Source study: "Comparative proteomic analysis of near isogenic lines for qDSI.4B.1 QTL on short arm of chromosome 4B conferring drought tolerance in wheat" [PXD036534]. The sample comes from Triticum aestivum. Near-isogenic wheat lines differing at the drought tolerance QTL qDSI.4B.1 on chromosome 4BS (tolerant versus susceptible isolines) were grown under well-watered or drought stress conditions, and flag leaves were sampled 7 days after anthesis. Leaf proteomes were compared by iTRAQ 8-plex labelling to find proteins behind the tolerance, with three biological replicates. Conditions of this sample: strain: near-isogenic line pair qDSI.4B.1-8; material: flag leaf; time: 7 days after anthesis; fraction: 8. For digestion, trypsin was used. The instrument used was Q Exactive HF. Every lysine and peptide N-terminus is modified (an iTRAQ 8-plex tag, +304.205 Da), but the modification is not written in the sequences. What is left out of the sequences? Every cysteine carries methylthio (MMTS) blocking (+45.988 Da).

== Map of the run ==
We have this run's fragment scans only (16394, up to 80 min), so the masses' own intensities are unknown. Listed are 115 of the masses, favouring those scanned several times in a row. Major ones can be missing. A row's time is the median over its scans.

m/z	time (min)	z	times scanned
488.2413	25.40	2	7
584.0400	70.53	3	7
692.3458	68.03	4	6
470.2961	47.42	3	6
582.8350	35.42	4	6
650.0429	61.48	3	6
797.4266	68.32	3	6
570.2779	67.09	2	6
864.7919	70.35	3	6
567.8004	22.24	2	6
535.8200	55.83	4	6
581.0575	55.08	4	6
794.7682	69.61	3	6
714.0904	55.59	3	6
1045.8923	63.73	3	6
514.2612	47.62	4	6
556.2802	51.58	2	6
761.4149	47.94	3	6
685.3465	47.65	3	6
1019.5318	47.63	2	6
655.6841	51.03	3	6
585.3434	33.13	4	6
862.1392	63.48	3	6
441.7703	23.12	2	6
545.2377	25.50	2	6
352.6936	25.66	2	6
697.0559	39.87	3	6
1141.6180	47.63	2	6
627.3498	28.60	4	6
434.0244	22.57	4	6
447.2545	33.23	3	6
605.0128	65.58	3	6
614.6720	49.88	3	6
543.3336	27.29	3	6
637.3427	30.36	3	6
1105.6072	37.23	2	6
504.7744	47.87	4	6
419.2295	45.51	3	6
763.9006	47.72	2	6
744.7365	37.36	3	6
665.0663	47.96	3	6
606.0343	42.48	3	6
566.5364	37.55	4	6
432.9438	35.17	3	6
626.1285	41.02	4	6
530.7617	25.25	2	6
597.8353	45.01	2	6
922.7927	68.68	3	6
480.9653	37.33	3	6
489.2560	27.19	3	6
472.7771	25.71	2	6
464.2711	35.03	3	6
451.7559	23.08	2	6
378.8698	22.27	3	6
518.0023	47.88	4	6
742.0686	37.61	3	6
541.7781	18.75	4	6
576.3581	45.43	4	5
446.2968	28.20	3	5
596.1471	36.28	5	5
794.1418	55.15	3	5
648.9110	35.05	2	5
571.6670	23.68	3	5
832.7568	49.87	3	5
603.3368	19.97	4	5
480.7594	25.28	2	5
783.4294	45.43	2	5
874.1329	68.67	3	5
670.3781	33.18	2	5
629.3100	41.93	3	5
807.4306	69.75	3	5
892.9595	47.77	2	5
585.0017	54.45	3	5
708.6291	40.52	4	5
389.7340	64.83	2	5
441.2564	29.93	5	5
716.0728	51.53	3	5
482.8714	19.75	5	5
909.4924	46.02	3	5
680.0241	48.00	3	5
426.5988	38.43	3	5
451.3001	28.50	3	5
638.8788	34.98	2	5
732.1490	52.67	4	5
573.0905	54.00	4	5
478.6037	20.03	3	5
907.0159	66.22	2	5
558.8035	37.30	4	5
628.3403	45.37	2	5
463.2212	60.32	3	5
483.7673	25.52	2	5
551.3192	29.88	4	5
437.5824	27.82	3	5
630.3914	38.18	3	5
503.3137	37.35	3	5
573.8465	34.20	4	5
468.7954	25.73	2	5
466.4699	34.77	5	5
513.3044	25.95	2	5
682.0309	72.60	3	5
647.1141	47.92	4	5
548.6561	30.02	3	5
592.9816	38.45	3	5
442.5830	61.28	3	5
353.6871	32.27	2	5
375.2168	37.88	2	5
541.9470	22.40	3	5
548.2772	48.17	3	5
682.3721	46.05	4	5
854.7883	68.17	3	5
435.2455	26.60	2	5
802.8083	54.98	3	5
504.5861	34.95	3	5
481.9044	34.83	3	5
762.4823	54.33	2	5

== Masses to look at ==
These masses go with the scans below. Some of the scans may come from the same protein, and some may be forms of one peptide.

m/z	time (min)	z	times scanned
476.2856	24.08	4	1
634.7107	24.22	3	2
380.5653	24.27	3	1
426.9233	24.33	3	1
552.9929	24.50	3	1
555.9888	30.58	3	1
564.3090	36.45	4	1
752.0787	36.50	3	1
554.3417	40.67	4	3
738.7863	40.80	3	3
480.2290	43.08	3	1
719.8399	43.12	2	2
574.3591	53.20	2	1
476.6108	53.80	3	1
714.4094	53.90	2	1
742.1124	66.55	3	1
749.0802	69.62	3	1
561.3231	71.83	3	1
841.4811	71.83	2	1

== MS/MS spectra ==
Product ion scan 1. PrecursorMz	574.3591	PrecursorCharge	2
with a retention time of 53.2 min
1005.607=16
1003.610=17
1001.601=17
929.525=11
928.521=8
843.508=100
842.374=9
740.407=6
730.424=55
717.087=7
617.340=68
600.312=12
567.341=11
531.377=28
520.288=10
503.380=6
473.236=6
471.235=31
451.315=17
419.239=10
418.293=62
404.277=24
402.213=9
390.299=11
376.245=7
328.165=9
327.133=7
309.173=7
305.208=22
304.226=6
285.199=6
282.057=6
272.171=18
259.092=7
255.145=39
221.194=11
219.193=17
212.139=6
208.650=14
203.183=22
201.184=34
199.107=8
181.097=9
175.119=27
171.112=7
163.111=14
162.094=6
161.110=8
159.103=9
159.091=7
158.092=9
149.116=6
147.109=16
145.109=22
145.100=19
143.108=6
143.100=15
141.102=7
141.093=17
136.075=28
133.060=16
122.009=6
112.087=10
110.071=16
Best hit: IIPTFPR (probable, 90%)
Explained peaks:
1005.607=16 unknown
1003.610=17 unknown
1001.601=17 unknown
929.525=11 unknown
928.521=8 unknown
843.508=100 unknown
842.374=9 unknown
740.407=6 unknown
730.424=55 y6
717.087=7 unknown
617.340=68 y5
600.312=12 y5-NH3
567.341=11 unknown
531.377=28 b2
520.288=10 y4
503.380=6 a2
473.236=6 unknown
471.235=31 unknown
451.315=17 unknown
419.239=10 y3
418.293=62 b1
404.277=24 unknown
402.213=9 y3-NH3
390.299=11 a1
376.245=7 unknown
328.165=9 unknown
327.133=7 unknown
309.173=7 y5^2
305.208=22 unknown
304.226=6 unknown
285.199=6 unknown
282.057=6 unknown
272.171=18 y2
259.092=7 unknown
255.145=39 y2-NH3
221.194=11 unknown
219.193=17 unknown
212.139=6 unknown
208.650=14 unknown
203.183=22 unknown
201.184=34 unknown
199.107=8 unknown
181.097=9 unknown
175.119=27 y1
171.112=7 unknown
163.111=14 unknown
162.094=6 unknown
161.110=8 unknown
159.103=9 unknown
159.091=7 unknown
158.092=9 y1-NH3
149.116=6 unknown
147.109=16 unknown
145.109=22 unknown
145.100=19 unknown
143.108=6 unknown
143.100=15 unknown
141.102=7 unknown
141.093=17 unknown
136.075=28 unknown
133.060=16 unknown
122.009=6 unknown
112.087=10 imm. R-NH3
110.071=16 unknown

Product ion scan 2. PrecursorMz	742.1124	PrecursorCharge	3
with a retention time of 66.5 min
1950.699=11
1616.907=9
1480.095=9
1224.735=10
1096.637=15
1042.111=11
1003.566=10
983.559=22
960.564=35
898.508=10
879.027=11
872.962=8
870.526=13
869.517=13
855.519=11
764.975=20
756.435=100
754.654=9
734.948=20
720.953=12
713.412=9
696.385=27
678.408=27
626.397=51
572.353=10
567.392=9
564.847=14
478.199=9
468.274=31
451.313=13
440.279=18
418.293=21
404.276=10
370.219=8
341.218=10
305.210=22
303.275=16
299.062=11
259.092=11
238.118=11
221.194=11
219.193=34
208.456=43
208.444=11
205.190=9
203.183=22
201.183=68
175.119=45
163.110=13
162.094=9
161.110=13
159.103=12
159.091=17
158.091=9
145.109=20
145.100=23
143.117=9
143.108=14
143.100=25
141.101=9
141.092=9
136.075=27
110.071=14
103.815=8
Best hit: YLDKLNIPSALVNR (secure, 99%)
Explained peaks:
1950.699=11 unknown
1616.907=9 unknown
1480.095=9 unknown
1224.735=10 b5-NH3
1096.637=15 y10
1042.111=11 unknown
1003.566=10 unknown
983.559=22 y9
960.564=35 unknown
898.508=10 unknown
879.027=11 y13^2
872.962=8 unknown
870.526=13 y13-NH3^2
869.517=13 y8
855.519=11 unknown
764.975=20 y11^2
756.435=100 y7
754.654=9 unknown
734.948=20 b7^2
720.953=12 unknown
713.412=9 unknown
696.385=27 b3
678.408=27 b6^2
626.397=51 unknown
572.353=10 y5
567.392=9 unknown
564.847=14 b4^2
478.199=9 unknown
468.274=31 b1
451.313=13 unknown
440.279=18 a1
418.293=21 unknown
404.276=10 unknown
370.219=8 y3-H2O
341.218=10 internal-LNI
305.210=22 tag ion
303.275=16 unknown
299.062=11 unknown
259.092=11 unknown
238.118=11 unknown
221.194=11 unknown
219.193=34 unknown
208.456=43 unknown
208.444=11 unknown
205.190=9 unknown
203.183=22 unknown
201.183=68 unknown
175.119=45 y1
163.110=13 unknown
162.094=9 unknown
161.110=13 unknown
159.103=12 unknown
159.091=17 unknown
158.091=9 y1-NH3
145.109=20 unknown
145.100=23 unknown
143.117=9 unknown
143.108=14 unknown
143.100=25 unknown
141.101=9 unknown
141.092=9 unknown
136.075=27 imm. Y
110.071=14 unknown
103.815=8 unknown

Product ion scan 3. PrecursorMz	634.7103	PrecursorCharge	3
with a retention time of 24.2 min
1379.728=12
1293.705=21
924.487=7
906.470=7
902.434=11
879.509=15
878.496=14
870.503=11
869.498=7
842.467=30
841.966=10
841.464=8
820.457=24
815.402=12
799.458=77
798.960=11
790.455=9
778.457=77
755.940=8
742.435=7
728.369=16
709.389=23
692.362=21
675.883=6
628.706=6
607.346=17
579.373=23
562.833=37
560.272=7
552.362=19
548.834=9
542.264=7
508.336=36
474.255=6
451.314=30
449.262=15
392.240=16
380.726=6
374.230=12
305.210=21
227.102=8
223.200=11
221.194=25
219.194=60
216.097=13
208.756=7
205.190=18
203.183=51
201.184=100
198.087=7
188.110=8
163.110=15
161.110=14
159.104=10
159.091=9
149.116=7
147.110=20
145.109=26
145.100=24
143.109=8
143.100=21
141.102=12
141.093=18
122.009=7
Best hit: SGWGKPETK (secure, 99%)
Explained peaks:
1379.728=12 unknown
1293.705=21 unknown
924.487=7 unknown
906.470=7 unknown
902.434=11 unknown
879.509=15 unknown
878.496=14 unknown
870.503=11 unknown
869.498=7 unknown
842.467=30 unknown
841.966=10 unknown
841.464=8 unknown
820.457=24 unknown
815.402=12 unknown
799.458=77 unknown
798.960=11 unknown
790.455=9 unknown
778.457=77 y4
755.940=8 y8^2
742.435=7 unknown
728.369=16 unknown
709.389=23 unknown
692.362=21 b4
675.883=6 b7^2
628.706=6 parent-H2O^3
607.346=17 a3
579.373=23 unknown
562.833=37 b5^2
560.272=7 unknown
552.362=19 y2
548.834=9 unknown
542.264=7 unknown
508.336=36 unknown
474.255=6 unknown
451.314=30 y1
449.262=15 b2
392.240=16 b1
380.726=6 y4-H2O^2
374.230=12 unknown
305.210=21 tag ion
227.102=8 unknown
223.200=11 unknown
221.194=25 unknown
219.194=60 unknown
216.097=13 unknown
208.756=7 unknown
205.190=18 unknown
203.183=51 unknown
201.184=100 unknown
198.087=7 unknown
188.110=8 unknown
163.110=15 unknown
161.110=14 unknown
159.104=10 unknown
159.091=9 imm. W
149.116=7 unknown
147.110=20 unknown
145.109=26 unknown
145.100=24 unknown
143.109=8 unknown
143.100=21 unknown
141.102=12 unknown
141.093=18 unknown
122.009=7 unknown

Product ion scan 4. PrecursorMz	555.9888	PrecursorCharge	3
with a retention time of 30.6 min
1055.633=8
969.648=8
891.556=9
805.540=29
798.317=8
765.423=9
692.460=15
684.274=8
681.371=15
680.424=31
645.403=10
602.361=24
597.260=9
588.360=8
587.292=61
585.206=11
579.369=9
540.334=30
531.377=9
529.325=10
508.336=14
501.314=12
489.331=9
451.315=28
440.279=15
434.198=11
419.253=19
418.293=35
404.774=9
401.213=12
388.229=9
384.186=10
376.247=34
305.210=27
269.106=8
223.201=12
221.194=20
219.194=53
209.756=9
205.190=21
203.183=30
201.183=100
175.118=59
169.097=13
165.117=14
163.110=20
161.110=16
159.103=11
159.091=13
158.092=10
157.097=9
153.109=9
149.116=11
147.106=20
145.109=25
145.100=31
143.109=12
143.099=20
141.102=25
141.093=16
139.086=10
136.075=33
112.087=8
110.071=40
Best hit: NIKDWPER (favoured, 70%)
Explained peaks:
1055.633=8 unknown
969.648=8 unknown
891.556=9 unknown
805.540=29 unknown
798.317=8 unknown
765.423=9 unknown
692.460=15 unknown
684.274=8 unknown
681.371=15 unknown
680.424=31 unknown
645.403=10 unknown
602.361=24 unknown
597.260=9 unknown
588.360=8 unknown
587.292=61 y4
585.206=11 unknown
579.369=9 unknown
540.334=30 b4^2
531.377=9 unknown
529.325=10 unknown
508.336=14 unknown
501.314=12 unknown
489.331=9 unknown
451.315=28 unknown
440.279=15 unknown
434.198=11 unknown
419.253=19 b1
418.293=35 unknown
404.774=9 unknown
401.213=12 y3
388.229=9 unknown
384.186=10 y3-NH3
376.247=34 unknown
305.210=27 tag ion
269.106=8 unknown
223.201=12 unknown
221.194=20 unknown
219.194=53 unknown
209.756=9 unknown
205.190=21 unknown
203.183=30 unknown
201.183=100 unknown
175.118=59 y1
169.097=13 unknown
165.117=14 unknown
163.110=20 unknown
161.110=16 unknown
159.103=11 unknown
159.091=13 imm. W
158.092=10 y1-NH3
157.097=9 unknown
153.109=9 unknown
149.116=11 unknown
147.106=20 unknown
145.109=25 unknown
145.100=31 unknown
143.109=12 unknown
143.099=20 unknown
141.102=25 unknown
141.093=16 unknown
139.086=10 unknown
136.075=33 unknown
112.087=8 imm. R-NH3
110.071=40 unknown

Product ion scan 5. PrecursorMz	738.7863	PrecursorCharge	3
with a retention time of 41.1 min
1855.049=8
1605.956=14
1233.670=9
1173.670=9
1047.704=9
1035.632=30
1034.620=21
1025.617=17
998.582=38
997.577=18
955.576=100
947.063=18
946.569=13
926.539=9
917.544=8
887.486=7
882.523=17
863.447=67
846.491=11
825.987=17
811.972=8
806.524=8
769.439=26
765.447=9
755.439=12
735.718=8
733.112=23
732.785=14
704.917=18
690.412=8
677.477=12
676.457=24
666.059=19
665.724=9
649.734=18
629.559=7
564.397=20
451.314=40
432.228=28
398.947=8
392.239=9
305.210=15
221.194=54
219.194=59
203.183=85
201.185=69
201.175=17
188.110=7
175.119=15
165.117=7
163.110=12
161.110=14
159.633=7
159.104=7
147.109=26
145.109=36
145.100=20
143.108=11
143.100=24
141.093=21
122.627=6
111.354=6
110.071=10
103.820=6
Best hit: SAREDIKEILK (probable, 95%)
Explained peaks:
1855.049=8 unknown
1605.956=14 unknown
1233.670=9 unknown
1173.670=9 unknown
1047.704=9 unknown
1035.632=30 unknown
1034.620=21 unknown
1025.617=17 unknown
998.582=38 unknown
997.577=18 unknown
955.576=100 unknown
947.063=18 unknown
946.569=13 unknown
926.539=9 unknown
917.544=8 unknown
887.486=7 unknown
882.523=17 b10^2
863.447=67 b5
846.491=11 unknown
825.987=17 b9^2
811.972=8 unknown
806.524=8 y4
769.439=26 b8^2
765.447=9 unknown
755.439=12 unknown
735.718=8 unknown
733.112=23 parent-NH3^3
732.785=14 parent-H2O^3
704.917=18 b7^2
690.412=8 unknown
677.477=12 y3
676.457=24 y6^2
666.059=19 unknown
665.724=9 unknown
649.734=18 unknown
629.559=7 unknown
564.397=20 y2
451.314=40 y1
432.228=28 b5^2
398.947=8 unknown
392.239=9 b1
305.210=15 tag ion
221.194=54 unknown
219.194=59 unknown
203.183=85 unknown
201.185=69 unknown
201.175=17 unknown
188.110=7 unknown
175.119=15 unknown
165.117=7 unknown
163.110=12 unknown
161.110=14 unknown
159.633=7 unknown
159.104=7 unknown
147.109=26 unknown
145.109=36 unknown
145.100=20 unknown
143.108=11 unknown
143.100=24 unknown
141.093=21 unknown
122.627=6 unknown
111.354=6 unknown
110.071=10 unknown
103.820=6 unknown

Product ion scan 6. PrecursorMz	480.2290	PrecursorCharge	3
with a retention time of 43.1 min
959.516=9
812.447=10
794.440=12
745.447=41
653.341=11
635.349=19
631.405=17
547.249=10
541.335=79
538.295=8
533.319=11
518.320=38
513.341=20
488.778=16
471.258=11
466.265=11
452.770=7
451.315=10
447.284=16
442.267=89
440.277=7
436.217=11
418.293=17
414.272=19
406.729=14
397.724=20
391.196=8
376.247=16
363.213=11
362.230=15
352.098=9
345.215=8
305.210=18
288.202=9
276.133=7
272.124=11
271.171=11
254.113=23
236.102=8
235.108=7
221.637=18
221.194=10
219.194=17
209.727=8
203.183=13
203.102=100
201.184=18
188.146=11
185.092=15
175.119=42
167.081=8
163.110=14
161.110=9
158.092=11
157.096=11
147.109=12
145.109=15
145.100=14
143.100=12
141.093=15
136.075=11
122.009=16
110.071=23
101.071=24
Best hit: HVPSSFQCPS (secure, 99%)
Explained peaks:
959.516=9 b6
812.447=10 b5
794.440=12 b5-H2O
745.447=41 unknown
653.341=11 unknown
635.349=19 unknown
631.405=17 unknown
547.249=10 internal-PSSFQ
541.335=79 b2
538.295=8 unknown
533.319=11 unknown
518.320=38 unknown
513.341=20 a2
488.778=16 unknown
471.258=11 b6-H2O^2
466.265=11 unknown
452.770=7 unknown
451.315=10 unknown
447.284=16 unknown
442.267=89 b1
440.277=7 unknown
436.217=11 unknown
418.293=17 unknown
414.272=19 a1
406.729=14 b5^2
397.724=20 b5-H2O^2
391.196=8 unknown
376.247=16 unknown
363.213=11 b4^2
362.230=15 unknown
352.098=9 y3
345.215=8 unknown
305.210=18 tag ion
288.202=9 unknown
276.133=7 internal-FQ
272.124=11 internal-PSS
271.171=11 b2^2
254.113=23 internal-PSS-H2O
236.102=8 unknown
235.108=7 internal-SF
221.637=18 b1^2
221.194=10 unknown
219.194=17 unknown
209.727=8 unknown
203.183=13 unknown
203.102=100 y2
201.184=18 unknown
188.146=11 unknown
185.092=15 y2-H2O
175.119=42 unknown
167.081=8 unknown
163.110=14 unknown
161.110=9 unknown
158.092=11 unknown
157.096=11 unknown
147.109=12 unknown
145.109=15 unknown
145.100=14 unknown
143.100=12 unknown
141.093=15 unknown
136.075=11 unknown
122.009=16 unknown
110.071=23 imm. H
101.071=24 imm. Q

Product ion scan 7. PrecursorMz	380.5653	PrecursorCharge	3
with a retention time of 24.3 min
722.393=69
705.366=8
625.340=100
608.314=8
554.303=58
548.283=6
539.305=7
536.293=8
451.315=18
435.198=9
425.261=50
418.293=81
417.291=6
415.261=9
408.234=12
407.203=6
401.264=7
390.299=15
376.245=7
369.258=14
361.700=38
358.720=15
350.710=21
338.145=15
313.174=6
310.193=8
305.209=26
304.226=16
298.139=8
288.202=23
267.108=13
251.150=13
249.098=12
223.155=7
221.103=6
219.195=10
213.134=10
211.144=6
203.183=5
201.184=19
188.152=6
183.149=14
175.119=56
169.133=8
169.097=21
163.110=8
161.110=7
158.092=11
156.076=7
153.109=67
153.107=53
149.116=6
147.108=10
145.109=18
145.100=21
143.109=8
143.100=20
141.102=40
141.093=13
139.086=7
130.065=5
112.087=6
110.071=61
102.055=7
Best hit: IPAEHLR (uncertain, 50%) / LPAEHLR (uncertain, 50%)
Explained peaks, taking the likeliest candidate:
722.393=69 y6
705.366=8 y6-NH3
625.340=100 y5
608.314=8 y5-NH3
554.303=58 y4
548.283=6 internal-PAEHL
539.305=7 unknown
536.293=8 y4-H2O
451.315=18 unknown
435.198=9 internal-PAEH
425.261=50 y3
418.293=81 b1
417.291=6 unknown
415.261=9 unknown
408.234=12 y3-NH3
407.203=6 unknown
401.264=7 unknown
390.299=15 a1
376.245=7 unknown
369.258=14 unknown
361.700=38 y6^2
358.720=15 unknown
350.710=21 unknown
338.145=15 internal-AEH
313.174=6 y5^2
310.193=8 unknown
305.209=26 tag ion
304.226=16 unknown
298.139=8 internal-PAE
288.202=23 y2
267.108=13 internal-EH
251.150=13 internal-HL
249.098=12 internal-EH-H2O
223.155=7 internal-HL-CO
221.103=6 unknown
219.195=10 unknown
213.134=10 y3^2
211.144=6 unknown
203.183=5 unknown
201.184=19 unknown
188.152=6 unknown
183.149=14 unknown
175.119=56 y1
169.133=8 unknown
169.097=21 internal-PA
163.110=8 unknown
161.110=7 unknown
158.092=11 y1-NH3
156.076=7 unknown
153.109=67 unknown
153.107=53 unknown
149.116=6 unknown
147.108=10 unknown
145.109=18 unknown
145.100=21 unknown
143.109=8 unknown
143.100=20 unknown
141.102=40 internal-PA-CO
141.093=13 unknown
139.086=7 unknown
130.065=5 unknown
112.087=6 imm. R-NH3
110.071=61 imm. H
102.055=7 imm. E

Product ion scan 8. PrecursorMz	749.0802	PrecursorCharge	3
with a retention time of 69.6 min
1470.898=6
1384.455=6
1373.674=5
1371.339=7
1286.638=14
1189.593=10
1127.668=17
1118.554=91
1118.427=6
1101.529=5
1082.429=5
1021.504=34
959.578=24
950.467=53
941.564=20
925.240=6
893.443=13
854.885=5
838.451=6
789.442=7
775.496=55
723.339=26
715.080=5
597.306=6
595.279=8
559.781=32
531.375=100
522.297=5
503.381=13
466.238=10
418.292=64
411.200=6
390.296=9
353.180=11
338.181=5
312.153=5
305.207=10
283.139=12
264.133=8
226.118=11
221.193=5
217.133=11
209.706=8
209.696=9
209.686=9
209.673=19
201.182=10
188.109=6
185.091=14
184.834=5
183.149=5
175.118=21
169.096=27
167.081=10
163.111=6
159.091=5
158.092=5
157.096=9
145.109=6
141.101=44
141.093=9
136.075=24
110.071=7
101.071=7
Best hit: LLPFPSPAPAGGIQEQYR (secure, 99%)
Explained peaks:
1470.898=6 unknown
1384.455=6 unknown
1373.674=5 y13
1371.339=7 unknown
1286.638=14 y12
1189.593=10 y11
1127.668=17 b8
1118.554=91 y10
1118.427=6 unknown
1101.529=5 y10-NH3
1082.429=5 unknown
1021.504=34 y9
959.578=24 b6
950.467=53 y8
941.564=20 b6-H2O
925.240=6 unknown
893.443=13 y7
854.885=5 unknown
838.451=6 unknown
789.442=7 unknown
775.496=55 b4
723.339=26 y5
715.080=5 unknown
597.306=6 unknown
595.279=8 y4
559.781=32 y10^2
531.375=100 b2
522.297=5 unknown
503.381=13 a2
466.238=10 y3
418.292=64 b1
411.200=6 unknown
390.296=9 a1
353.180=11 internal-PSPA
338.181=5 y2
312.153=5 unknown
305.207=10 unknown
283.139=12 internal-PAGG
264.133=8 unknown
226.118=11 internal-PAG
221.193=5 unknown
217.133=11 unknown
209.706=8 unknown
209.696=9 unknown
209.686=9 unknown
209.673=19 unknown
201.182=10 unknown
188.109=6 unknown
185.091=14 internal-PS
184.834=5 unknown
183.149=5 unknown
175.118=21 y1
169.096=27 internal-PA
167.081=10 internal-PS-H2O
163.111=6 unknown
159.091=5 unknown
158.092=5 y1-NH3
157.096=9 internal-PS-CO
145.109=6 unknown
141.101=44 internal-PA-CO
141.093=9 unknown
136.075=24 imm. Y
110.071=7 unknown
101.071=7 imm. Q

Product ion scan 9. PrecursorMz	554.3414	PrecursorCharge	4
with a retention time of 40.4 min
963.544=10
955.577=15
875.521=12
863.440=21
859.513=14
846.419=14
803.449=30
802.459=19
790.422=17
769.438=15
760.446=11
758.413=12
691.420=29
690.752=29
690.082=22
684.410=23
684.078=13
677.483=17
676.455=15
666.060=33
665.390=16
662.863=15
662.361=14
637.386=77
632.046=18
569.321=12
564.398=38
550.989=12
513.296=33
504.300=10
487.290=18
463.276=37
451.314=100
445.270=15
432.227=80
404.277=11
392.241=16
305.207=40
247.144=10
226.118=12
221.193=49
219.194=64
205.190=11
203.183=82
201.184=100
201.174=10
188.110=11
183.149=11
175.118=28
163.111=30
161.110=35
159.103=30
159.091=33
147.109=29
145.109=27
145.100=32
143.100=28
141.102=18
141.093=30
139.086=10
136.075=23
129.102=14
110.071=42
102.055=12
Same neutral mass as scan 5, at another charge. Shared peaks include that scan's b1, b5, b5^2, b8^2, y1, y2, y3 and y6^2.
Best hit: SAREDIKEILK (secure, 98%)
Explained peaks:
963.544=10 unknown
955.577=15 unknown
875.521=12 unknown
863.440=21 b5
859.513=14 unknown
846.419=14 b5-NH3
803.449=30 unknown
802.459=19 unknown
790.422=17 unknown
769.438=15 b8^2
760.446=11 unknown
758.413=12 unknown
691.420=29 unknown
690.752=29 unknown
690.082=22 unknown
684.410=23 unknown
684.078=13 unknown
677.483=17 y3
676.455=15 y6^2
666.060=33 unknown
665.390=16 unknown
662.863=15 unknown
662.361=14 unknown
637.386=77 unknown
632.046=18 unknown
569.321=12 unknown
564.398=38 y2
550.989=12 b9^3
513.296=33 b8^3
504.300=10 unknown
487.290=18 unknown
463.276=37 b2
451.314=100 y1
445.270=15 b2-H2O
432.227=80 b5^2
404.277=11 unknown
392.241=16 b1
305.207=40 unknown
247.144=10 unknown
226.118=12 unknown
221.193=49 unknown
219.194=64 unknown
205.190=11 unknown
203.183=82 unknown
201.184=100 unknown
201.174=10 unknown
188.110=11 unknown
183.149=11 unknown
175.118=28 unknown
163.111=30 unknown
161.110=35 unknown
159.103=30 unknown
159.091=33 unknown
147.109=29 unknown
145.109=27 unknown
145.100=32 unknown
143.100=28 unknown
141.102=18 unknown
141.093=30 unknown
139.086=10 unknown
136.075=23 unknown
129.102=14 unknown
110.071=42 unknown
102.055=12 imm. E

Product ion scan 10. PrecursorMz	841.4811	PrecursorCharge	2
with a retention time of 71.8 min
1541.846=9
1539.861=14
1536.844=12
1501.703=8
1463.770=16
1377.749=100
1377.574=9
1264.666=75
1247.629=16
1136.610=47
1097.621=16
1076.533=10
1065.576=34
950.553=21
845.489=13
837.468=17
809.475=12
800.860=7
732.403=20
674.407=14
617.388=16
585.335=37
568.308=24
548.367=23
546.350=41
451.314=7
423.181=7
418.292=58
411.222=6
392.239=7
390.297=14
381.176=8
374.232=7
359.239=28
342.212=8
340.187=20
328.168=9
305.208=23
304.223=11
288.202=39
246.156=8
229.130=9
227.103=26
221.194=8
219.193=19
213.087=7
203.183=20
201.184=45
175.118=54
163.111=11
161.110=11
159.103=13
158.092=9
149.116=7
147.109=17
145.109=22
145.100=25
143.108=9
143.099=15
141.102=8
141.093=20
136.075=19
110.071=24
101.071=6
Best hit: LQAGYLFPEIAR (secure, 99%)
Explained peaks:
1541.846=9 unknown
1539.861=14 unknown
1536.844=12 unknown
1501.703=8 unknown
1463.770=16 unknown
1377.749=100 unknown
1377.574=9 unknown
1264.666=75 y11
1247.629=16 y11-NH3
1136.610=47 y10
1097.621=16 b7
1076.533=10 unknown
1065.576=34 y9
950.553=21 b6
845.489=13 y7
837.468=17 b5
809.475=12 a5
800.860=7 unknown
732.403=20 y6
674.407=14 b4
617.388=16 b3
585.335=37 y5
568.308=24 y5-NH3
548.367=23 unknown
546.350=41 b2
451.314=7 unknown
423.181=7 unknown
418.292=58 b1
411.222=6 internal-PEIA
392.239=7 unknown
390.297=14 a1
381.176=8 unknown
374.232=7 unknown
359.239=28 y3
342.212=8 y3-NH3
340.187=20 internal-PEI
328.168=9 unknown
305.208=23 unknown
304.223=11 unknown
288.202=39 unknown
246.156=8 y2
229.130=9 y2-NH3
227.103=26 internal-PE
221.194=8 unknown
219.193=19 unknown
213.087=7 unknown
203.183=20 unknown
201.184=45 unknown
175.118=54 y1
163.111=11 unknown
161.110=11 unknown
159.103=13 unknown
158.092=9 y1-NH3
149.116=7 unknown
147.109=17 unknown
145.109=22 unknown
145.100=25 unknown
143.108=9 unknown
143.099=15 unknown
141.102=8 unknown
141.093=20 unknown
136.075=19 imm. Y
110.071=24 unknown
101.071=6 imm. Q

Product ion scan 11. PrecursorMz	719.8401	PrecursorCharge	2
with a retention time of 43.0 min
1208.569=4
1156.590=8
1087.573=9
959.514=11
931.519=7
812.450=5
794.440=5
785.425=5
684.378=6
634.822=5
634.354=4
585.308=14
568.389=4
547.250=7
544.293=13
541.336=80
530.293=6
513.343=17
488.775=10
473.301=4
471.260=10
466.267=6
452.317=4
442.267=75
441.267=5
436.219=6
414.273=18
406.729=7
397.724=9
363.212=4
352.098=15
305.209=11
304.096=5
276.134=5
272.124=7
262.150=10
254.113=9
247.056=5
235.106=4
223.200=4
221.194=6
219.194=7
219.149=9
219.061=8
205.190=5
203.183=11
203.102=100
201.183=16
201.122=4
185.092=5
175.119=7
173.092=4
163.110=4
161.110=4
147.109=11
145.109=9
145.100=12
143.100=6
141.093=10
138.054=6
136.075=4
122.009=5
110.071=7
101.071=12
Same neutral mass as scan 6, at another charge and at about the same time. The peaks in common include that scan's b1, b2, b5, b5^2, b6, y2 and y3.
Best hit: HVPSSFQCPS (secure, 99%)
Explained peaks:
1208.569=4 unknown
1156.590=8 unknown
1087.573=9 b7
959.514=11 b6
931.519=7 a6
812.450=5 b5
794.440=5 b5-H2O
785.425=5 unknown
684.378=6 unknown
634.822=5 unknown
634.354=4 unknown
585.308=14 unknown
568.389=4 unknown
547.250=7 internal-PSSFQ
544.293=13 b7^2
541.336=80 b2
530.293=6 unknown
513.343=17 a2
488.775=10 unknown
473.301=4 unknown
471.260=10 b6-H2O^2
466.267=6 unknown
452.317=4 unknown
442.267=75 b1
441.267=5 unknown
436.219=6 unknown
414.273=18 a1
406.729=7 b5^2
397.724=9 b5-H2O^2
363.212=4 unknown
352.098=15 y3
305.209=11 tag ion
304.096=5 unknown
276.134=5 internal-FQ
272.124=7 internal-PSS
262.150=10 unknown
254.113=9 internal-PSS-H2O
247.056=5 internal-CP
235.106=4 internal-SF
223.200=4 unknown
221.194=6 unknown
219.194=7 unknown
219.149=9 unknown
219.061=8 internal-CP-CO
205.190=5 unknown
203.183=11 unknown
203.102=100 y2
201.183=16 unknown
201.122=4 unknown
185.092=5 y2-H2O
175.119=7 unknown
173.092=4 unknown
163.110=4 unknown
161.110=4 unknown
147.109=11 unknown
145.109=9 unknown
145.100=12 unknown
143.100=6 unknown
141.093=10 unknown
138.054=6 unknown
136.075=4 unknown
122.009=5 unknown
110.071=7 imm. H
101.071=12 imm. Q

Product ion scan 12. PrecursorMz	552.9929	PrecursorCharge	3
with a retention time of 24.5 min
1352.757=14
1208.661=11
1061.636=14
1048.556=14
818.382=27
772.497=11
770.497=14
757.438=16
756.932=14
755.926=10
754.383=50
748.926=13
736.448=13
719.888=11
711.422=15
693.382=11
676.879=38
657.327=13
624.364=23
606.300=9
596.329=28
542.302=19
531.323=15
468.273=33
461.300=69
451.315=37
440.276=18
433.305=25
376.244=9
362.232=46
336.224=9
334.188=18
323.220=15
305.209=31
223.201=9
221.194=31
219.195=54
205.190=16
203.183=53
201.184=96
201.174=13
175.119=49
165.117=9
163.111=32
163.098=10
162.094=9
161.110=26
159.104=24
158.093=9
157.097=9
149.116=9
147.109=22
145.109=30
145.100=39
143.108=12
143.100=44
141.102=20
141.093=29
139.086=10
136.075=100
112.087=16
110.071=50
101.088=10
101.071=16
Best hit: YQPPRPYK (uncertain, 60%)
Explained peaks:
1352.757=14 unknown
1208.661=11 unknown
1061.636=14 y6
1048.556=14 unknown
818.382=27 unknown
772.497=11 unknown
770.497=14 unknown
757.438=16 unknown
756.932=14 unknown
755.926=10 unknown
754.383=50 unknown
748.926=13 unknown
736.448=13 unknown
719.888=11 unknown
711.422=15 y3
693.382=11 b3
676.879=38 unknown
657.327=13 unknown
624.364=23 unknown
606.300=9 unknown
596.329=28 b2
542.302=19 unknown
531.323=15 y6^2
468.273=33 b1
461.300=69 unknown
451.315=37 y1
440.276=18 a1
433.305=25 y1-H2O
376.244=9 unknown
362.232=46 unknown
336.224=9 unknown
334.188=18 unknown
323.220=15 unknown
305.209=31 tag ion
223.201=9 unknown
221.194=31 unknown
219.195=54 unknown
205.190=16 unknown
203.183=53 unknown
201.184=96 unknown
201.174=13 unknown
175.119=49 unknown
165.117=9 unknown
163.111=32 unknown
163.098=10 unknown
162.094=9 unknown
161.110=26 unknown
159.104=24 unknown
158.093=9 unknown
157.097=9 unknown
149.116=9 unknown
147.109=22 unknown
145.109=30 unknown
145.100=39 unknown
143.108=12 unknown
143.100=44 unknown
141.102=20 unknown
141.093=29 unknown
139.086=10 unknown
136.075=100 imm. Y
112.087=16 imm. R-NH3
110.071=50 unknown
101.088=10 unknown
101.071=16 imm. Q

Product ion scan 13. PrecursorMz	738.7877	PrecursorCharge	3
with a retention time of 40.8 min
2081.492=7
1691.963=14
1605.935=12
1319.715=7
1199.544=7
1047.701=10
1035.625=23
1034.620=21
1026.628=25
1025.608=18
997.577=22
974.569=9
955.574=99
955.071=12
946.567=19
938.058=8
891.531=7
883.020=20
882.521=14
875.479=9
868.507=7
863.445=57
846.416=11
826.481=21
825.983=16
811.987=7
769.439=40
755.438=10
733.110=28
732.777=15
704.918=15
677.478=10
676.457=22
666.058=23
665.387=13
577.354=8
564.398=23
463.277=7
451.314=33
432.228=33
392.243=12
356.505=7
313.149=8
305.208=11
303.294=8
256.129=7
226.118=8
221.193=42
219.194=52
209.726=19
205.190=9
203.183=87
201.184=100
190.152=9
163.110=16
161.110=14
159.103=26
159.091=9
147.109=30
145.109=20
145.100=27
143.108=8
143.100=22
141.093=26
Same precursor as scan 5 and at about the same time. Shared peaks include that scan's b7^2, b8^2, b9^2, b10^2, y1, y2, y3 and y6^2.
Best hit: SAREDIKEILK (secure, 99%)
Explained peaks:
2081.492=7 unknown
1691.963=14 unknown
1605.935=12 unknown
1319.715=7 unknown
1199.544=7 unknown
1047.701=10 unknown
1035.625=23 unknown
1034.620=21 unknown
1026.628=25 unknown
1025.608=18 unknown
997.577=22 unknown
974.569=9 unknown
955.574=99 unknown
955.071=12 unknown
946.567=19 unknown
938.058=8 unknown
891.531=7 unknown
883.020=20 b10^2 iso1
882.521=14 b10^2
875.479=9 unknown
868.507=7 unknown
863.445=57 b5
846.416=11 b5-NH3
826.481=21 b9^2 iso1
825.983=16 b9^2
811.987=7 unknown
769.439=40 b8^2
755.438=10 unknown
733.110=28 parent-NH3^3
732.777=15 parent-H2O^3
704.918=15 b7^2
677.478=10 y3
676.457=22 y6^2
666.058=23 unknown
665.387=13 unknown
577.354=8 unknown
564.398=23 y2
463.277=7 b2
451.314=33 y1
432.228=33 b5^2
392.243=12 b1
356.505=7 unknown
313.149=8 unknown
305.208=11 unknown
303.294=8 unknown
256.129=7 unknown
226.118=8 unknown
221.193=42 unknown
219.194=52 unknown
209.726=19 unknown
205.190=9 unknown
203.183=87 unknown
201.184=100 unknown
190.152=9 unknown
163.110=16 unknown
161.110=14 unknown
159.103=26 unknown
159.091=9 unknown
147.109=30 unknown
145.109=20 unknown
145.100=27 unknown
143.108=8 unknown
143.100=22 unknown
141.093=26 unknown

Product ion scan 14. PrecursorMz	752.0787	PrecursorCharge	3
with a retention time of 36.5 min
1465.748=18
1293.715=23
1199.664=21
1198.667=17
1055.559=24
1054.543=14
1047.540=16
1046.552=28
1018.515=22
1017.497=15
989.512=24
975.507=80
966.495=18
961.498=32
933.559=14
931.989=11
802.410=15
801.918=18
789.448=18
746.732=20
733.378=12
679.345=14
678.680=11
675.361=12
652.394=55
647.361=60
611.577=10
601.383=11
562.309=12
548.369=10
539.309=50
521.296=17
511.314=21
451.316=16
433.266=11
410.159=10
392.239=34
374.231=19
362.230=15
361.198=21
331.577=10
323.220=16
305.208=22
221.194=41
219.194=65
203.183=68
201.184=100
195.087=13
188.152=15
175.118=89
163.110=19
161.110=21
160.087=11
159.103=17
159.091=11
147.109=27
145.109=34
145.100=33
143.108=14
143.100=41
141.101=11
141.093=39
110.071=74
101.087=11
Best hit: SFLHGDGEKNTVWR (secure, 99%)
Explained peaks:
1465.748=18 y10
1293.715=23 y8
1199.664=21 unknown
1198.667=17 unknown
1055.559=24 unknown
1054.543=14 unknown
1047.540=16 unknown
1046.552=28 unknown
1018.515=22 b7
1017.497=15 unknown
989.512=24 unknown
975.507=80 unknown
966.495=18 unknown
961.498=32 b6
933.559=14 unknown
931.989=11 y13^2
802.410=15 unknown
801.918=18 y11^2
789.448=18 b4
746.732=20 unknown
733.378=12 y10^2
679.345=14 unknown
678.680=11 unknown
675.361=12 y5
652.394=55 b3
647.361=60 y8^2
611.577=10 unknown
601.383=11 unknown
562.309=12 unknown
548.369=10 unknown
539.309=50 b2
521.296=17 b2-H2O
511.314=21 a2
451.316=16 unknown
433.266=11 unknown
410.159=10 unknown
392.239=34 b1
374.231=19 unknown
362.230=15 unknown
361.198=21 y2
331.577=10 unknown
323.220=16 unknown
305.208=22 unknown
221.194=41 unknown
219.194=65 unknown
203.183=68 unknown
201.184=100 unknown
195.087=13 unknown
188.152=15 unknown
175.118=89 y1
163.110=19 unknown
161.110=21 unknown
160.087=11 unknown
159.103=17 unknown
159.091=11 imm. W
147.109=27 unknown
145.109=34 unknown
145.100=33 unknown
143.108=14 unknown
143.100=41 unknown
141.101=11 unknown
141.093=39 unknown
110.071=74 imm. H
101.087=11 unknown

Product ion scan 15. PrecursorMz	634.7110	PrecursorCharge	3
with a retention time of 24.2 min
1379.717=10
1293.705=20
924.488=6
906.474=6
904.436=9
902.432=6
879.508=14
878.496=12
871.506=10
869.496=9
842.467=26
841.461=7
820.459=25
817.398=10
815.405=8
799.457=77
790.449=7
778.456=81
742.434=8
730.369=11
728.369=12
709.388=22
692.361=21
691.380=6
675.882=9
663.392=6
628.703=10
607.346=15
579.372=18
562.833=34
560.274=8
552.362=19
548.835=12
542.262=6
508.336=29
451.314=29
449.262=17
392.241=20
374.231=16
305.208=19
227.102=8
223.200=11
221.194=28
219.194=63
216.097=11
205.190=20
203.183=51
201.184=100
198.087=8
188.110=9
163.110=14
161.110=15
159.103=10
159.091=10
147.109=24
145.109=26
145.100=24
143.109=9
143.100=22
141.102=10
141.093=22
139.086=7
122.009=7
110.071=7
Same precursor as scan 3 and at about the same time. The peaks in common include scan 3's b1, b2, b4, b5^2, b7^2, y1, y2 and y4.
Best hit: SGWGKPETK (secure, 99%)
Explained peaks:
1379.717=10 unknown
1293.705=20 unknown
924.488=6 unknown
906.474=6 unknown
904.436=9 unknown
902.432=6 unknown
879.508=14 unknown
878.496=12 unknown
871.506=10 unknown
869.496=9 unknown
842.467=26 unknown
841.461=7 unknown
820.459=25 unknown
817.398=10 unknown
815.405=8 unknown
799.457=77 unknown
790.449=7 unknown
778.456=81 y4
742.434=8 unknown
730.369=11 unknown
728.369=12 unknown
709.388=22 unknown
692.361=21 b4
691.380=6 unknown
675.882=9 b7^2
663.392=6 y3-H2O
628.703=10 parent-H2O^3
607.346=15 a3
579.372=18 unknown
562.833=34 b5^2
560.274=8 unknown
552.362=19 y2
548.835=12 unknown
542.262=6 unknown
508.336=29 unknown
451.314=29 y1
449.262=17 b2
392.241=20 b1
374.231=16 unknown
305.208=19 tag ion
227.102=8 unknown
223.200=11 unknown
221.194=28 unknown
219.194=63 unknown
216.097=11 unknown
205.190=20 unknown
203.183=51 unknown
201.184=100 unknown
198.087=8 unknown
188.110=9 unknown
163.110=14 unknown
161.110=15 unknown
159.103=10 unknown
159.091=10 imm. W
147.109=24 unknown
145.109=26 unknown
145.100=24 unknown
143.109=9 unknown
143.100=22 unknown
141.102=10 unknown
141.093=22 unknown
139.086=7 unknown
122.009=7 unknown
110.071=7 unknown

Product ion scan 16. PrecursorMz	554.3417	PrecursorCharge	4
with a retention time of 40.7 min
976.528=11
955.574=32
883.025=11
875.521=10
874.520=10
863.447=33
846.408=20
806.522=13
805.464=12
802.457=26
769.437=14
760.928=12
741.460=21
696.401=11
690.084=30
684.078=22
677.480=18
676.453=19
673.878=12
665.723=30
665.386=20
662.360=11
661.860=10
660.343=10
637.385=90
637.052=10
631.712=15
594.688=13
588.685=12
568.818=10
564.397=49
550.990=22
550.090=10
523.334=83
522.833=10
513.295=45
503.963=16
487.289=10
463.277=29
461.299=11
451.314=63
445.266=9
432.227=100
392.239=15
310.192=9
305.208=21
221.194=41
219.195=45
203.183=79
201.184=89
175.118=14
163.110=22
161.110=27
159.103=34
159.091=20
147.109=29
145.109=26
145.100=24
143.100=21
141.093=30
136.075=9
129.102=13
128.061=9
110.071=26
Same neutral mass as scan 5, in a different charge state and at about the same time. Shared peaks include that scan's b5, b5^2, b8^2, y1, y2, y3, y4 and y6^2.
Best hit: SAREDIKEILK (secure, 99%)
Explained peaks:
976.528=11 b6
955.574=32 unknown
883.025=11 unknown
875.521=10 unknown
874.520=10 unknown
863.447=33 b5
846.408=20 unknown
806.522=13 y4
805.464=12 unknown
802.457=26 unknown
769.437=14 b8^2
760.928=12 b8-NH3^2
741.460=21 unknown
696.401=11 b7-NH3^2
690.084=30 unknown
684.078=22 unknown
677.480=18 y3
676.453=19 y6^2
673.878=12 unknown
665.723=30 unknown
665.386=20 unknown
662.360=11 unknown
661.860=10 unknown
660.343=10 unknown
637.385=90 unknown
637.052=10 unknown
631.712=15 unknown
594.688=13 unknown
588.685=12 b10^3
568.818=10 unknown
564.397=49 y2
550.990=22 b9^3
550.090=10 parent-NH3^4
523.334=83 unknown
522.833=10 unknown
513.295=45 b8^3
503.963=16 unknown
487.289=10 unknown
463.277=29 b2
461.299=11 unknown
451.314=63 y1
445.266=9 b2-H2O
432.227=100 b5^2
392.239=15 b1
310.192=9 b3^2
305.208=21 tag ion
221.194=41 unknown
219.195=45 unknown
203.183=79 unknown
201.184=89 unknown
175.118=14 unknown
163.110=22 unknown
161.110=27 unknown
159.103=34 unknown
159.091=20 unknown
147.109=29 unknown
145.109=26 unknown
145.100=24 unknown
143.100=21 unknown
141.093=30 unknown
136.075=9 unknown
129.102=13 unknown
128.061=9 unknown
110.071=26 unknown

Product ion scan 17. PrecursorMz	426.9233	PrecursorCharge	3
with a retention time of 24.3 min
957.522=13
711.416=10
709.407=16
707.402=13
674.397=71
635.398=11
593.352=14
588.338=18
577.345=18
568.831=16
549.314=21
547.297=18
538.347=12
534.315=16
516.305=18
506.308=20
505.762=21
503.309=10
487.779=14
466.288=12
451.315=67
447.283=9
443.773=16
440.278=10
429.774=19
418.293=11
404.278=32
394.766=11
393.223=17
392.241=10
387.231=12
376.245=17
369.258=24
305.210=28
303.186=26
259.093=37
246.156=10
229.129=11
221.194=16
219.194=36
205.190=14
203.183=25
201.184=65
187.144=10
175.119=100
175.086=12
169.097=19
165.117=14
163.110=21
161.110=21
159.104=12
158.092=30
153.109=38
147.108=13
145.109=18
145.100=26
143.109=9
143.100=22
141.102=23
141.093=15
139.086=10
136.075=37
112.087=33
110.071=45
Best hit: SGRPAIFAR (secure, 99%)
Explained peaks:
957.522=13 unknown
711.416=10 unknown
709.407=16 unknown
707.402=13 unknown
674.397=71 y6
635.398=11 unknown
593.352=14 unknown
588.338=18 b3-NH3
577.345=18 y5
568.831=16 unknown
549.314=21 unknown
547.297=18 unknown
538.347=12 unknown
534.315=16 unknown
516.305=18 unknown
506.308=20 y4
505.762=21 unknown
503.309=10 unknown
487.779=14 unknown
466.288=12 unknown
451.315=67 unknown
447.283=9 unknown
443.773=16 b6^2
440.278=10 unknown
429.774=19 unknown
418.293=11 unknown
404.278=32 unknown
394.766=11 unknown
393.223=17 y3
392.241=10 b1
387.231=12 b5^2
376.245=17 unknown
369.258=24 unknown
305.210=28 tag ion
303.186=26 b3^2
259.093=37 unknown
246.156=10 y2
229.129=11 y2-NH3
221.194=16 unknown
219.194=36 unknown
205.190=14 unknown
203.183=25 unknown
201.184=65 unknown
187.144=10 unknown
175.119=100 y1
175.086=12 unknown
169.097=19 unknown
165.117=14 unknown
163.110=21 unknown
161.110=21 unknown
159.104=12 unknown
158.092=30 y1-NH3
153.109=38 unknown
147.108=13 unknown
145.109=18 unknown
145.100=26 unknown
143.109=9 unknown
143.100=22 unknown
141.102=23 unknown
141.093=15 unknown
139.086=10 unknown
136.075=37 unknown
112.087=33 imm. R-NH3
110.071=45 unknown

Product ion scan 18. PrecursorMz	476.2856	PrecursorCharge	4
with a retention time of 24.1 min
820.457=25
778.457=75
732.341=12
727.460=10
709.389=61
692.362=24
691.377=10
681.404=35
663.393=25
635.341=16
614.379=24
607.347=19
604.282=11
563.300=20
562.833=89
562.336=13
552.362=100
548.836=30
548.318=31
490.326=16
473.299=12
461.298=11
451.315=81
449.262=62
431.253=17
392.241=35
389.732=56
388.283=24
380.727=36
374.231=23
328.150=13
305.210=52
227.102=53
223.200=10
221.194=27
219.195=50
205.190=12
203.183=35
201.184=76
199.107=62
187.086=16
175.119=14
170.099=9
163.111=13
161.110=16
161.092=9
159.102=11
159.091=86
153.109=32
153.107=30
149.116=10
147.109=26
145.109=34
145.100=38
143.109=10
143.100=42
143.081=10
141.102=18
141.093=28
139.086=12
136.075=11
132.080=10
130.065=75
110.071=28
The same neutral mass as scan 15, at another charge and at about the same time. Recurring here: scan 15's b1, b2, b4, b5^2, y1, y2 and y4.
Best hit: SGWGKPETK (secure, 99%)
Explained peaks:
820.457=25 unknown
778.457=75 y4
732.341=12 unknown
727.460=10 unknown
709.389=61 unknown
692.362=24 b4
691.377=10 unknown
681.404=35 y3
663.393=25 y3-H2O
635.341=16 b3
614.379=24 unknown
607.347=19 a3
604.282=11 unknown
563.300=20 unknown
562.833=89 b5^2
562.336=13 unknown
552.362=100 y2
548.836=30 unknown
548.318=31 unknown
490.326=16 unknown
473.299=12 unknown
461.298=11 unknown
451.315=81 y1
449.262=62 b2
431.253=17 b2-H2O
392.241=35 b1
389.732=56 y4^2
388.283=24 unknown
380.727=36 y4-H2O^2
374.231=23 unknown
328.150=13 internal-PET
305.210=52 tag ion
227.102=53 unknown
223.200=10 unknown
221.194=27 unknown
219.195=50 unknown
205.190=12 unknown
203.183=35 unknown
201.184=76 unknown
199.107=62 unknown
187.086=16 unknown
175.119=14 unknown
170.099=9 unknown
163.111=13 unknown
161.110=16 unknown
161.092=9 unknown
159.102=11 unknown
159.091=86 imm. W
153.109=32 unknown
153.107=30 unknown
149.116=10 unknown
147.109=26 unknown
145.109=34 unknown
145.100=38 unknown
143.109=10 unknown
143.100=42 unknown
143.081=10 unknown
141.102=18 unknown
141.093=28 unknown
139.086=12 unknown
136.075=11 unknown
132.080=10 unknown
130.065=75 unknown
110.071=28 unknown

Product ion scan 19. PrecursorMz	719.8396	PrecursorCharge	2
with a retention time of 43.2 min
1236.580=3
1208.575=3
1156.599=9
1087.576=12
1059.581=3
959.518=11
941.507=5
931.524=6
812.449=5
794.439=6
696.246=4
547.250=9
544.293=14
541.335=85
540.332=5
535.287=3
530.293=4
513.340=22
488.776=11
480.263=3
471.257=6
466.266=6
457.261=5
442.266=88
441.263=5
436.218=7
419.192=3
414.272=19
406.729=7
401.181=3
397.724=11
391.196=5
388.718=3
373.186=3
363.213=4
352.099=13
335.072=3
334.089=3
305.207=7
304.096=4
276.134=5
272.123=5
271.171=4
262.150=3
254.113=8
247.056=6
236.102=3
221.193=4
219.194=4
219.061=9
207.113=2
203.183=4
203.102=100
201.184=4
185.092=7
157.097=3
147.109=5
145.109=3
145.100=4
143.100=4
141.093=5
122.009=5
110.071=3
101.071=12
Same neutral mass as scan 6, in a different charge state and at about the same time. Recurring here: that scan's b1, b2, b5, b5^2, b6, y2 and y3.
Best hit: HVPSSFQCPS (secure, 99%)
Explained peaks:
1236.580=3 b8
1208.575=3 a8
1156.599=9 unknown
1087.576=12 b7
1059.581=3 a7
959.518=11 b6
941.507=5 b6-H2O
931.524=6 a6
812.449=5 b5
794.439=6 b5-H2O
696.246=4 y6-H2O
547.250=9 internal-PSSFQ
544.293=14 b7^2
541.335=85 b2
540.332=5 unknown
535.287=3 b7-H2O^2
530.293=4 unknown
513.340=22 a2
488.776=11 unknown
480.263=3 b6^2
471.257=6 b6-H2O^2
466.266=6 unknown
457.261=5 unknown
442.266=88 b1
441.263=5 unknown
436.218=7 unknown
419.192=3 internal-PSSF
414.272=19 a1
406.729=7 b5^2
401.181=3 unknown
397.724=11 b5-H2O^2
391.196=5 unknown
388.718=3 unknown
373.186=3 unknown
363.213=4 unknown
352.099=13 y3
335.072=3 unknown
334.089=3 y3-H2O
305.207=7 unknown
304.096=4 unknown
276.134=5 internal-FQ
272.123=5 internal-PSS
271.171=4 unknown
262.150=3 unknown
254.113=8 internal-PSS-H2O
247.056=6 internal-CP
236.102=3 unknown
221.193=4 unknown
219.194=4 unknown
219.061=9 internal-CP-CO
207.113=2 unknown
203.183=4 unknown
203.102=100 y2
201.184=4 unknown
185.092=7 y2-H2O
157.097=3 unknown
147.109=5 unknown
145.109=3 unknown
145.100=4 unknown
143.100=4 unknown
141.093=5 unknown
122.009=5 unknown
110.071=3 imm. H
101.071=12 imm. Q

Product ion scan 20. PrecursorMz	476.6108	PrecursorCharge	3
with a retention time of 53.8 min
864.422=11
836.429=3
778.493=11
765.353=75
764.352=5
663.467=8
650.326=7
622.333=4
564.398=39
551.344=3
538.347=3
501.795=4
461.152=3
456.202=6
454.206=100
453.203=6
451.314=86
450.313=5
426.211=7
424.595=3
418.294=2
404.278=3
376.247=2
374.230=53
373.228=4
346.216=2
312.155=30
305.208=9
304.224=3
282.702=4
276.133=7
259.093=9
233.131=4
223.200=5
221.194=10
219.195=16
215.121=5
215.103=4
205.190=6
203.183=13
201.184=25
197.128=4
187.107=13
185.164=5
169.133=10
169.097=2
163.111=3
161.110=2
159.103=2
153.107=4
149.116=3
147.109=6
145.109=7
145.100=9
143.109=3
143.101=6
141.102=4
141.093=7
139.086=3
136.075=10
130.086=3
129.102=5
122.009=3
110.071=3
Best hit: CPVDVLK (probable, 95%)
Explained peaks:
864.422=11 b5
836.429=3 a5
778.493=11 y4
765.353=75 b4
764.352=5 unknown
663.467=8 y3
650.326=7 b3
622.333=4 a3
564.398=39 y2
551.344=3 unknown
538.347=3 unknown
501.795=4 unknown
461.152=3 unknown
456.202=6 unknown
454.206=100 b1
453.203=6 unknown
451.314=86 y1
450.313=5 unknown
426.211=7 a1
424.595=3 unknown
418.294=2 unknown
404.278=3 unknown
376.247=2 unknown
374.230=53 unknown
373.228=4 unknown
346.216=2 unknown
312.155=30 internal-PVD
305.208=9 tag ion
304.224=3 unknown
282.702=4 y2^2
276.133=7 unknown
259.093=9 unknown
233.131=4 unknown
223.200=5 unknown
221.194=10 unknown
219.195=16 unknown
215.121=5 unknown
215.103=4 internal-VD
205.190=6 unknown
203.183=13 unknown
201.184=25 unknown
197.128=4 internal-PV
187.107=13 internal-VD-CO
185.164=5 unknown
169.133=10 internal-PV-CO
169.097=2 unknown
163.111=3 unknown
161.110=2 unknown
159.103=2 unknown
153.107=4 unknown
149.116=3 unknown
147.109=6 unknown
145.109=7 unknown
145.100=9 unknown
143.109=3 unknown
143.101=6 unknown
141.102=4 unknown
141.093=7 unknown
139.086=3 unknown
136.075=10 unknown
130.086=3 unknown
129.102=5 unknown
122.009=3 unknown
110.071=3 unknown

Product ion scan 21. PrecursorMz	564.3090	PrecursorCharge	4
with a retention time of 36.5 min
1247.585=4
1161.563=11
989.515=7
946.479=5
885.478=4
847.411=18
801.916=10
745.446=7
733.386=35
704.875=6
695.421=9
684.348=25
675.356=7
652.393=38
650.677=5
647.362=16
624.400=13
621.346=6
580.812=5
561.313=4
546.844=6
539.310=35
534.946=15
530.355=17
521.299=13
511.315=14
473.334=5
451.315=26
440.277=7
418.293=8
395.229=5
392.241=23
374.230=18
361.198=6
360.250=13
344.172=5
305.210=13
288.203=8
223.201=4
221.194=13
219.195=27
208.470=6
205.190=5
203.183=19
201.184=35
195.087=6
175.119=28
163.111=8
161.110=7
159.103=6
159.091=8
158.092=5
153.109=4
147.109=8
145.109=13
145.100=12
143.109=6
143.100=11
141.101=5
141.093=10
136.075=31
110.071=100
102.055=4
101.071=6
Same neutral mass as scan 14, at another charge and at about the same time. Shared peaks include scan 14's b2, b3, y1, y2, y5, y8^2, y10^2 and y11^2.
Best hit: SFLHGDGEKNTVWR (secure, 99%)
Explained peaks:
1247.585=4 unknown
1161.563=11 unknown
989.515=7 unknown
946.479=5 unknown
885.478=4 unknown
847.411=18 unknown
801.916=10 y11^2
745.446=7 unknown
733.386=35 y10^2
704.875=6 y9^2
695.421=9 unknown
684.348=25 unknown
675.356=7 y5
652.393=38 b3
650.677=5 unknown
647.362=16 y8^2
624.400=13 a3
621.346=6 unknown
580.812=5 unknown
561.313=4 y4
546.844=6 unknown
539.310=35 b2
534.946=15 y11^3
530.355=17 unknown
521.299=13 b2-H2O
511.315=14 a2
473.334=5 unknown
451.315=26 unknown
440.277=7 unknown
418.293=8 unknown
395.229=5 b4^2
392.241=23 b1
374.230=18 unknown
361.198=6 y2
360.250=13 unknown
344.172=5 y2-NH3
305.210=13 tag ion
288.203=8 unknown
223.201=4 unknown
221.194=13 unknown
219.195=27 unknown
208.470=6 unknown
205.190=5 unknown
203.183=19 unknown
201.184=35 unknown
195.087=6 internal-HG
175.119=28 y1
163.111=8 unknown
161.110=7 unknown
159.103=6 unknown
159.091=8 imm. W
158.092=5 y1-NH3
153.109=4 unknown
147.109=8 unknown
145.109=13 unknown
145.100=12 unknown
143.109=6 unknown
143.100=11 unknown
141.101=5 unknown
141.093=10 unknown
136.075=31 unknown
110.071=100 imm. H
102.055=4 imm. E
101.071=6 unknown

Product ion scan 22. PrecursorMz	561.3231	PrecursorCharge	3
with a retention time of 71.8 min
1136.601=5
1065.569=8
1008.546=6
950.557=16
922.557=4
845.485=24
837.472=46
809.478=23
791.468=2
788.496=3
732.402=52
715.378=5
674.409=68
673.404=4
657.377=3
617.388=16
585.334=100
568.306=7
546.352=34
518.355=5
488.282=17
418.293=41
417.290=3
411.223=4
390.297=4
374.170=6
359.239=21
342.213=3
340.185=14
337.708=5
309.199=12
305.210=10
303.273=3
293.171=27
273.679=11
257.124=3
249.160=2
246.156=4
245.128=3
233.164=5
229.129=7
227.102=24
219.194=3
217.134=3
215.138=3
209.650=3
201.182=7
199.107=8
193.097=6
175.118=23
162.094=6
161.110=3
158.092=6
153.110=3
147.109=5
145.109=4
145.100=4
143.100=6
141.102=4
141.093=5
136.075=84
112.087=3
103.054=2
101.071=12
The same neutral mass as scan 10, in a different charge state and at about the same time. Shared peaks include that scan's y1, y2, y3, y5, y6, y7, y9 and y10.
Best hit: LQAGYLFPEIAR (secure, 99%)
Explained peaks:
1136.601=5 y10
1065.569=8 y9
1008.546=6 y8
950.557=16 b6
922.557=4 a6
845.485=24 y7
837.472=46 b5
809.478=23 a5
791.468=2 unknown
788.496=3 unknown
732.402=52 y6
715.378=5 y6-NH3
674.409=68 b4
673.404=4 unknown
657.377=3 unknown
617.388=16 b3
585.334=100 y5
568.306=7 y5-NH3
546.352=34 b2
518.355=5 a2
488.282=17 y4
418.293=41 b1
417.290=3 unknown
411.223=4 internal-PEIA
390.297=4 a1
374.170=6 internal-FPE
359.239=21 y3
342.213=3 y3-NH3
340.185=14 internal-PEI
337.708=5 unknown
309.199=12 unknown
305.210=10 tag ion
303.273=3 unknown
293.171=27 y5^2
273.679=11 unknown
257.124=3 internal-QAG
249.160=2 unknown
246.156=4 y2
245.128=3 internal-FP
233.164=5 unknown
229.129=7 y2-NH3
227.102=24 internal-PE
219.194=3 unknown
217.134=3 internal-FP-CO
215.138=3 unknown
209.650=3 unknown
201.182=7 unknown
199.107=8 internal-PE-CO
193.097=6 unknown
175.118=23 y1
162.094=6 unknown
161.110=3 unknown
158.092=6 y1-NH3
153.110=3 unknown
147.109=5 unknown
145.109=4 unknown
145.100=4 unknown
143.100=6 unknown
141.102=4 unknown
141.093=5 unknown
136.075=84 imm. Y
112.087=3 imm. R-NH3
103.054=2 unknown
101.071=12 imm. Q

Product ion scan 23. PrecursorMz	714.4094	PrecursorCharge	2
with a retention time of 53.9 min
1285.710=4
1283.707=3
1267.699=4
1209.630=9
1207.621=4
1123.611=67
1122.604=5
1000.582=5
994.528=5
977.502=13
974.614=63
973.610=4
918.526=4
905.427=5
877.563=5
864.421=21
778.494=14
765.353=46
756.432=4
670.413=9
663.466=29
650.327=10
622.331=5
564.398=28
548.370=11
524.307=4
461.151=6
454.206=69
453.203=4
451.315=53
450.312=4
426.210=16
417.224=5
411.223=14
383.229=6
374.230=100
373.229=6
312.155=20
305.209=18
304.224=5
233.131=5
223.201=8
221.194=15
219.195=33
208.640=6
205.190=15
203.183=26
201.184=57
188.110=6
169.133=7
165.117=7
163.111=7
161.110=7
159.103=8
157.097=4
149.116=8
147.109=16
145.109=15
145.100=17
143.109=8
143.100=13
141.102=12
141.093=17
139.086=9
The same neutral mass as scan 20, at another charge and at about the same time. Shared peaks include that scan's b1, b3, b4, b5, y1, y2, y3 and y4.
Best hit: CPVDVLK (secure, 99%)
Explained peaks:
1285.710=4 unknown
1283.707=3 unknown
1267.699=4 unknown
1209.630=9 unknown
1207.621=4 unknown
1123.611=67 unknown
1122.604=5 unknown
1000.582=5 unknown
994.528=5 unknown
977.502=13 b6
974.614=63 y6
973.610=4 unknown
918.526=4 unknown
905.427=5 unknown
877.563=5 y5
864.421=21 b5
778.494=14 y4
765.353=46 b4
756.432=4 unknown
670.413=9 unknown
663.466=29 y3
650.327=10 b3
622.331=5 a3
564.398=28 y2
548.370=11 unknown
524.307=4 internal-PVDVL
461.151=6 unknown
454.206=69 b1
453.203=4 unknown
451.315=53 y1
450.312=4 unknown
426.210=16 a1
417.224=5 unknown
411.223=14 internal-PVDV
383.229=6 unknown
374.230=100 unknown
373.229=6 unknown
312.155=20 internal-PVD
305.209=18 tag ion
304.224=5 unknown
233.131=5 unknown
223.201=8 unknown
221.194=15 unknown
219.195=33 unknown
208.640=6 unknown
205.190=15 unknown
203.183=26 unknown
201.184=57 unknown
188.110=6 unknown
169.133=7 unknown
165.117=7 unknown
163.111=7 unknown
161.110=7 unknown
159.103=8 unknown
157.097=4 unknown
149.116=8 unknown
147.109=16 unknown
145.109=15 unknown
145.100=17 unknown
143.109=8 unknown
143.100=13 unknown
141.102=12 unknown
141.093=17 unknown
139.086=9 unknown

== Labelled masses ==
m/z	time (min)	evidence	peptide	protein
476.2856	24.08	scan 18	SGWGKPETK	L-ascorbate peroxidase (A0A3B6PVU5)
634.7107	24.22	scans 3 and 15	SGWGKPETK	L-ascorbate peroxidase (A0A3B6PVU5)
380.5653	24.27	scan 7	IPAEHLR (I or L uncertain)	L-ascorbate peroxidase (A0A3B6PVU5)
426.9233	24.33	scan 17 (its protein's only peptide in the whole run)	SGRPAIFAR	VOC domain-containing protein (A0A3B5ZRH5) (rests on one peptide)
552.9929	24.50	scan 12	YQPPRPYK (uncertain)	Uncharacterized protein (A0A3B6R6S8), if the peptide is right
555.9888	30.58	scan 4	NIKDWPER (uncertain)	a variant or close relative of L-ascorbate peroxidase (A0A3B6PVU5), if the peptide is right
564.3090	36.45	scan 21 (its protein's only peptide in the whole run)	SFLHGDGEKNTVWR	Pathogen-related protein (A0A3B5Z6T3) (rests on one peptide)
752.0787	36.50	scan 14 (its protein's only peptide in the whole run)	SFLHGDGEKNTVWR	Pathogen-related protein (A0A3B5Z6T3) (rests on one peptide)
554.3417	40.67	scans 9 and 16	SAREDIKEILK	L-ascorbate peroxidase (A0A3B6PVU5)
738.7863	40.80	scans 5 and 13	SAREDIKEILK	L-ascorbate peroxidase (A0A3B6PVU5)
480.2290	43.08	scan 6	HVPSSFQCPS	Bifunctional inhibitor/plant lipid transfer protein/seed storage helical domain-containing protein (A0A3B6B4F6)
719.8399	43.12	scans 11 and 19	HVPSSFQCPS	Bifunctional inhibitor/plant lipid transfer protein/seed storage helical domain-containing protein (A0A3B6B4F6)
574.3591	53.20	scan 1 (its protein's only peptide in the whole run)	IIPTFPR	Large ribosomal subunit protein bL17c (A0A9R1KPS3) (rests on one peptide)
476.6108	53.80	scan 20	CPVDVLK	Bifunctional inhibitor/plant lipid transfer protein/seed storage helical domain-containing protein (A0A3B6B4F6)
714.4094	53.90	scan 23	CPVDVLK	Bifunctional inhibitor/plant lipid transfer protein/seed storage helical domain-containing protein (A0A3B6B4F6)
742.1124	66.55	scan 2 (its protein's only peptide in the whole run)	YLDKLNIPSALVNR	PA domain-containing protein (A0A9R1MPJ8) (rests on one peptide)
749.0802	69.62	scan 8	LLPFPSPAPAGGIQEQYR	Uncharacterized protein (A0A3B6R6S8)
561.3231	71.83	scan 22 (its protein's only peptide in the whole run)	LQAGYLFPEIAR	Aminotransferase class I/classII large domain-containing protein (A0A9R1G9G9) (rests on one peptide)
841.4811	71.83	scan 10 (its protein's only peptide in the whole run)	LQAGYLFPEIAR	Aminotransferase class I/classII large domain-containing protein (A0A9R1G9G9) (rests on one peptide)

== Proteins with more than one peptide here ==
- Scans 3, 5, 7, 9, 13, 15, 16 and 18: 3 peptides of L-ascorbate peroxidase (LOC123140069, A0A3B6PVU5). These scans cover residues 114-124, 241-247 and 277-285 of its 469 residues. Scan 4 may belong here too.
- Scans 6, 11, 19, 20 and 23: 2 peptides of Bifunctional inhibitor/plant lipid transfer protein/seed storage helical domain-containing protein (LOC123190205, A0A3B6B4F6). These scans cover residues 80-86 and 155-164 of its 164 residues.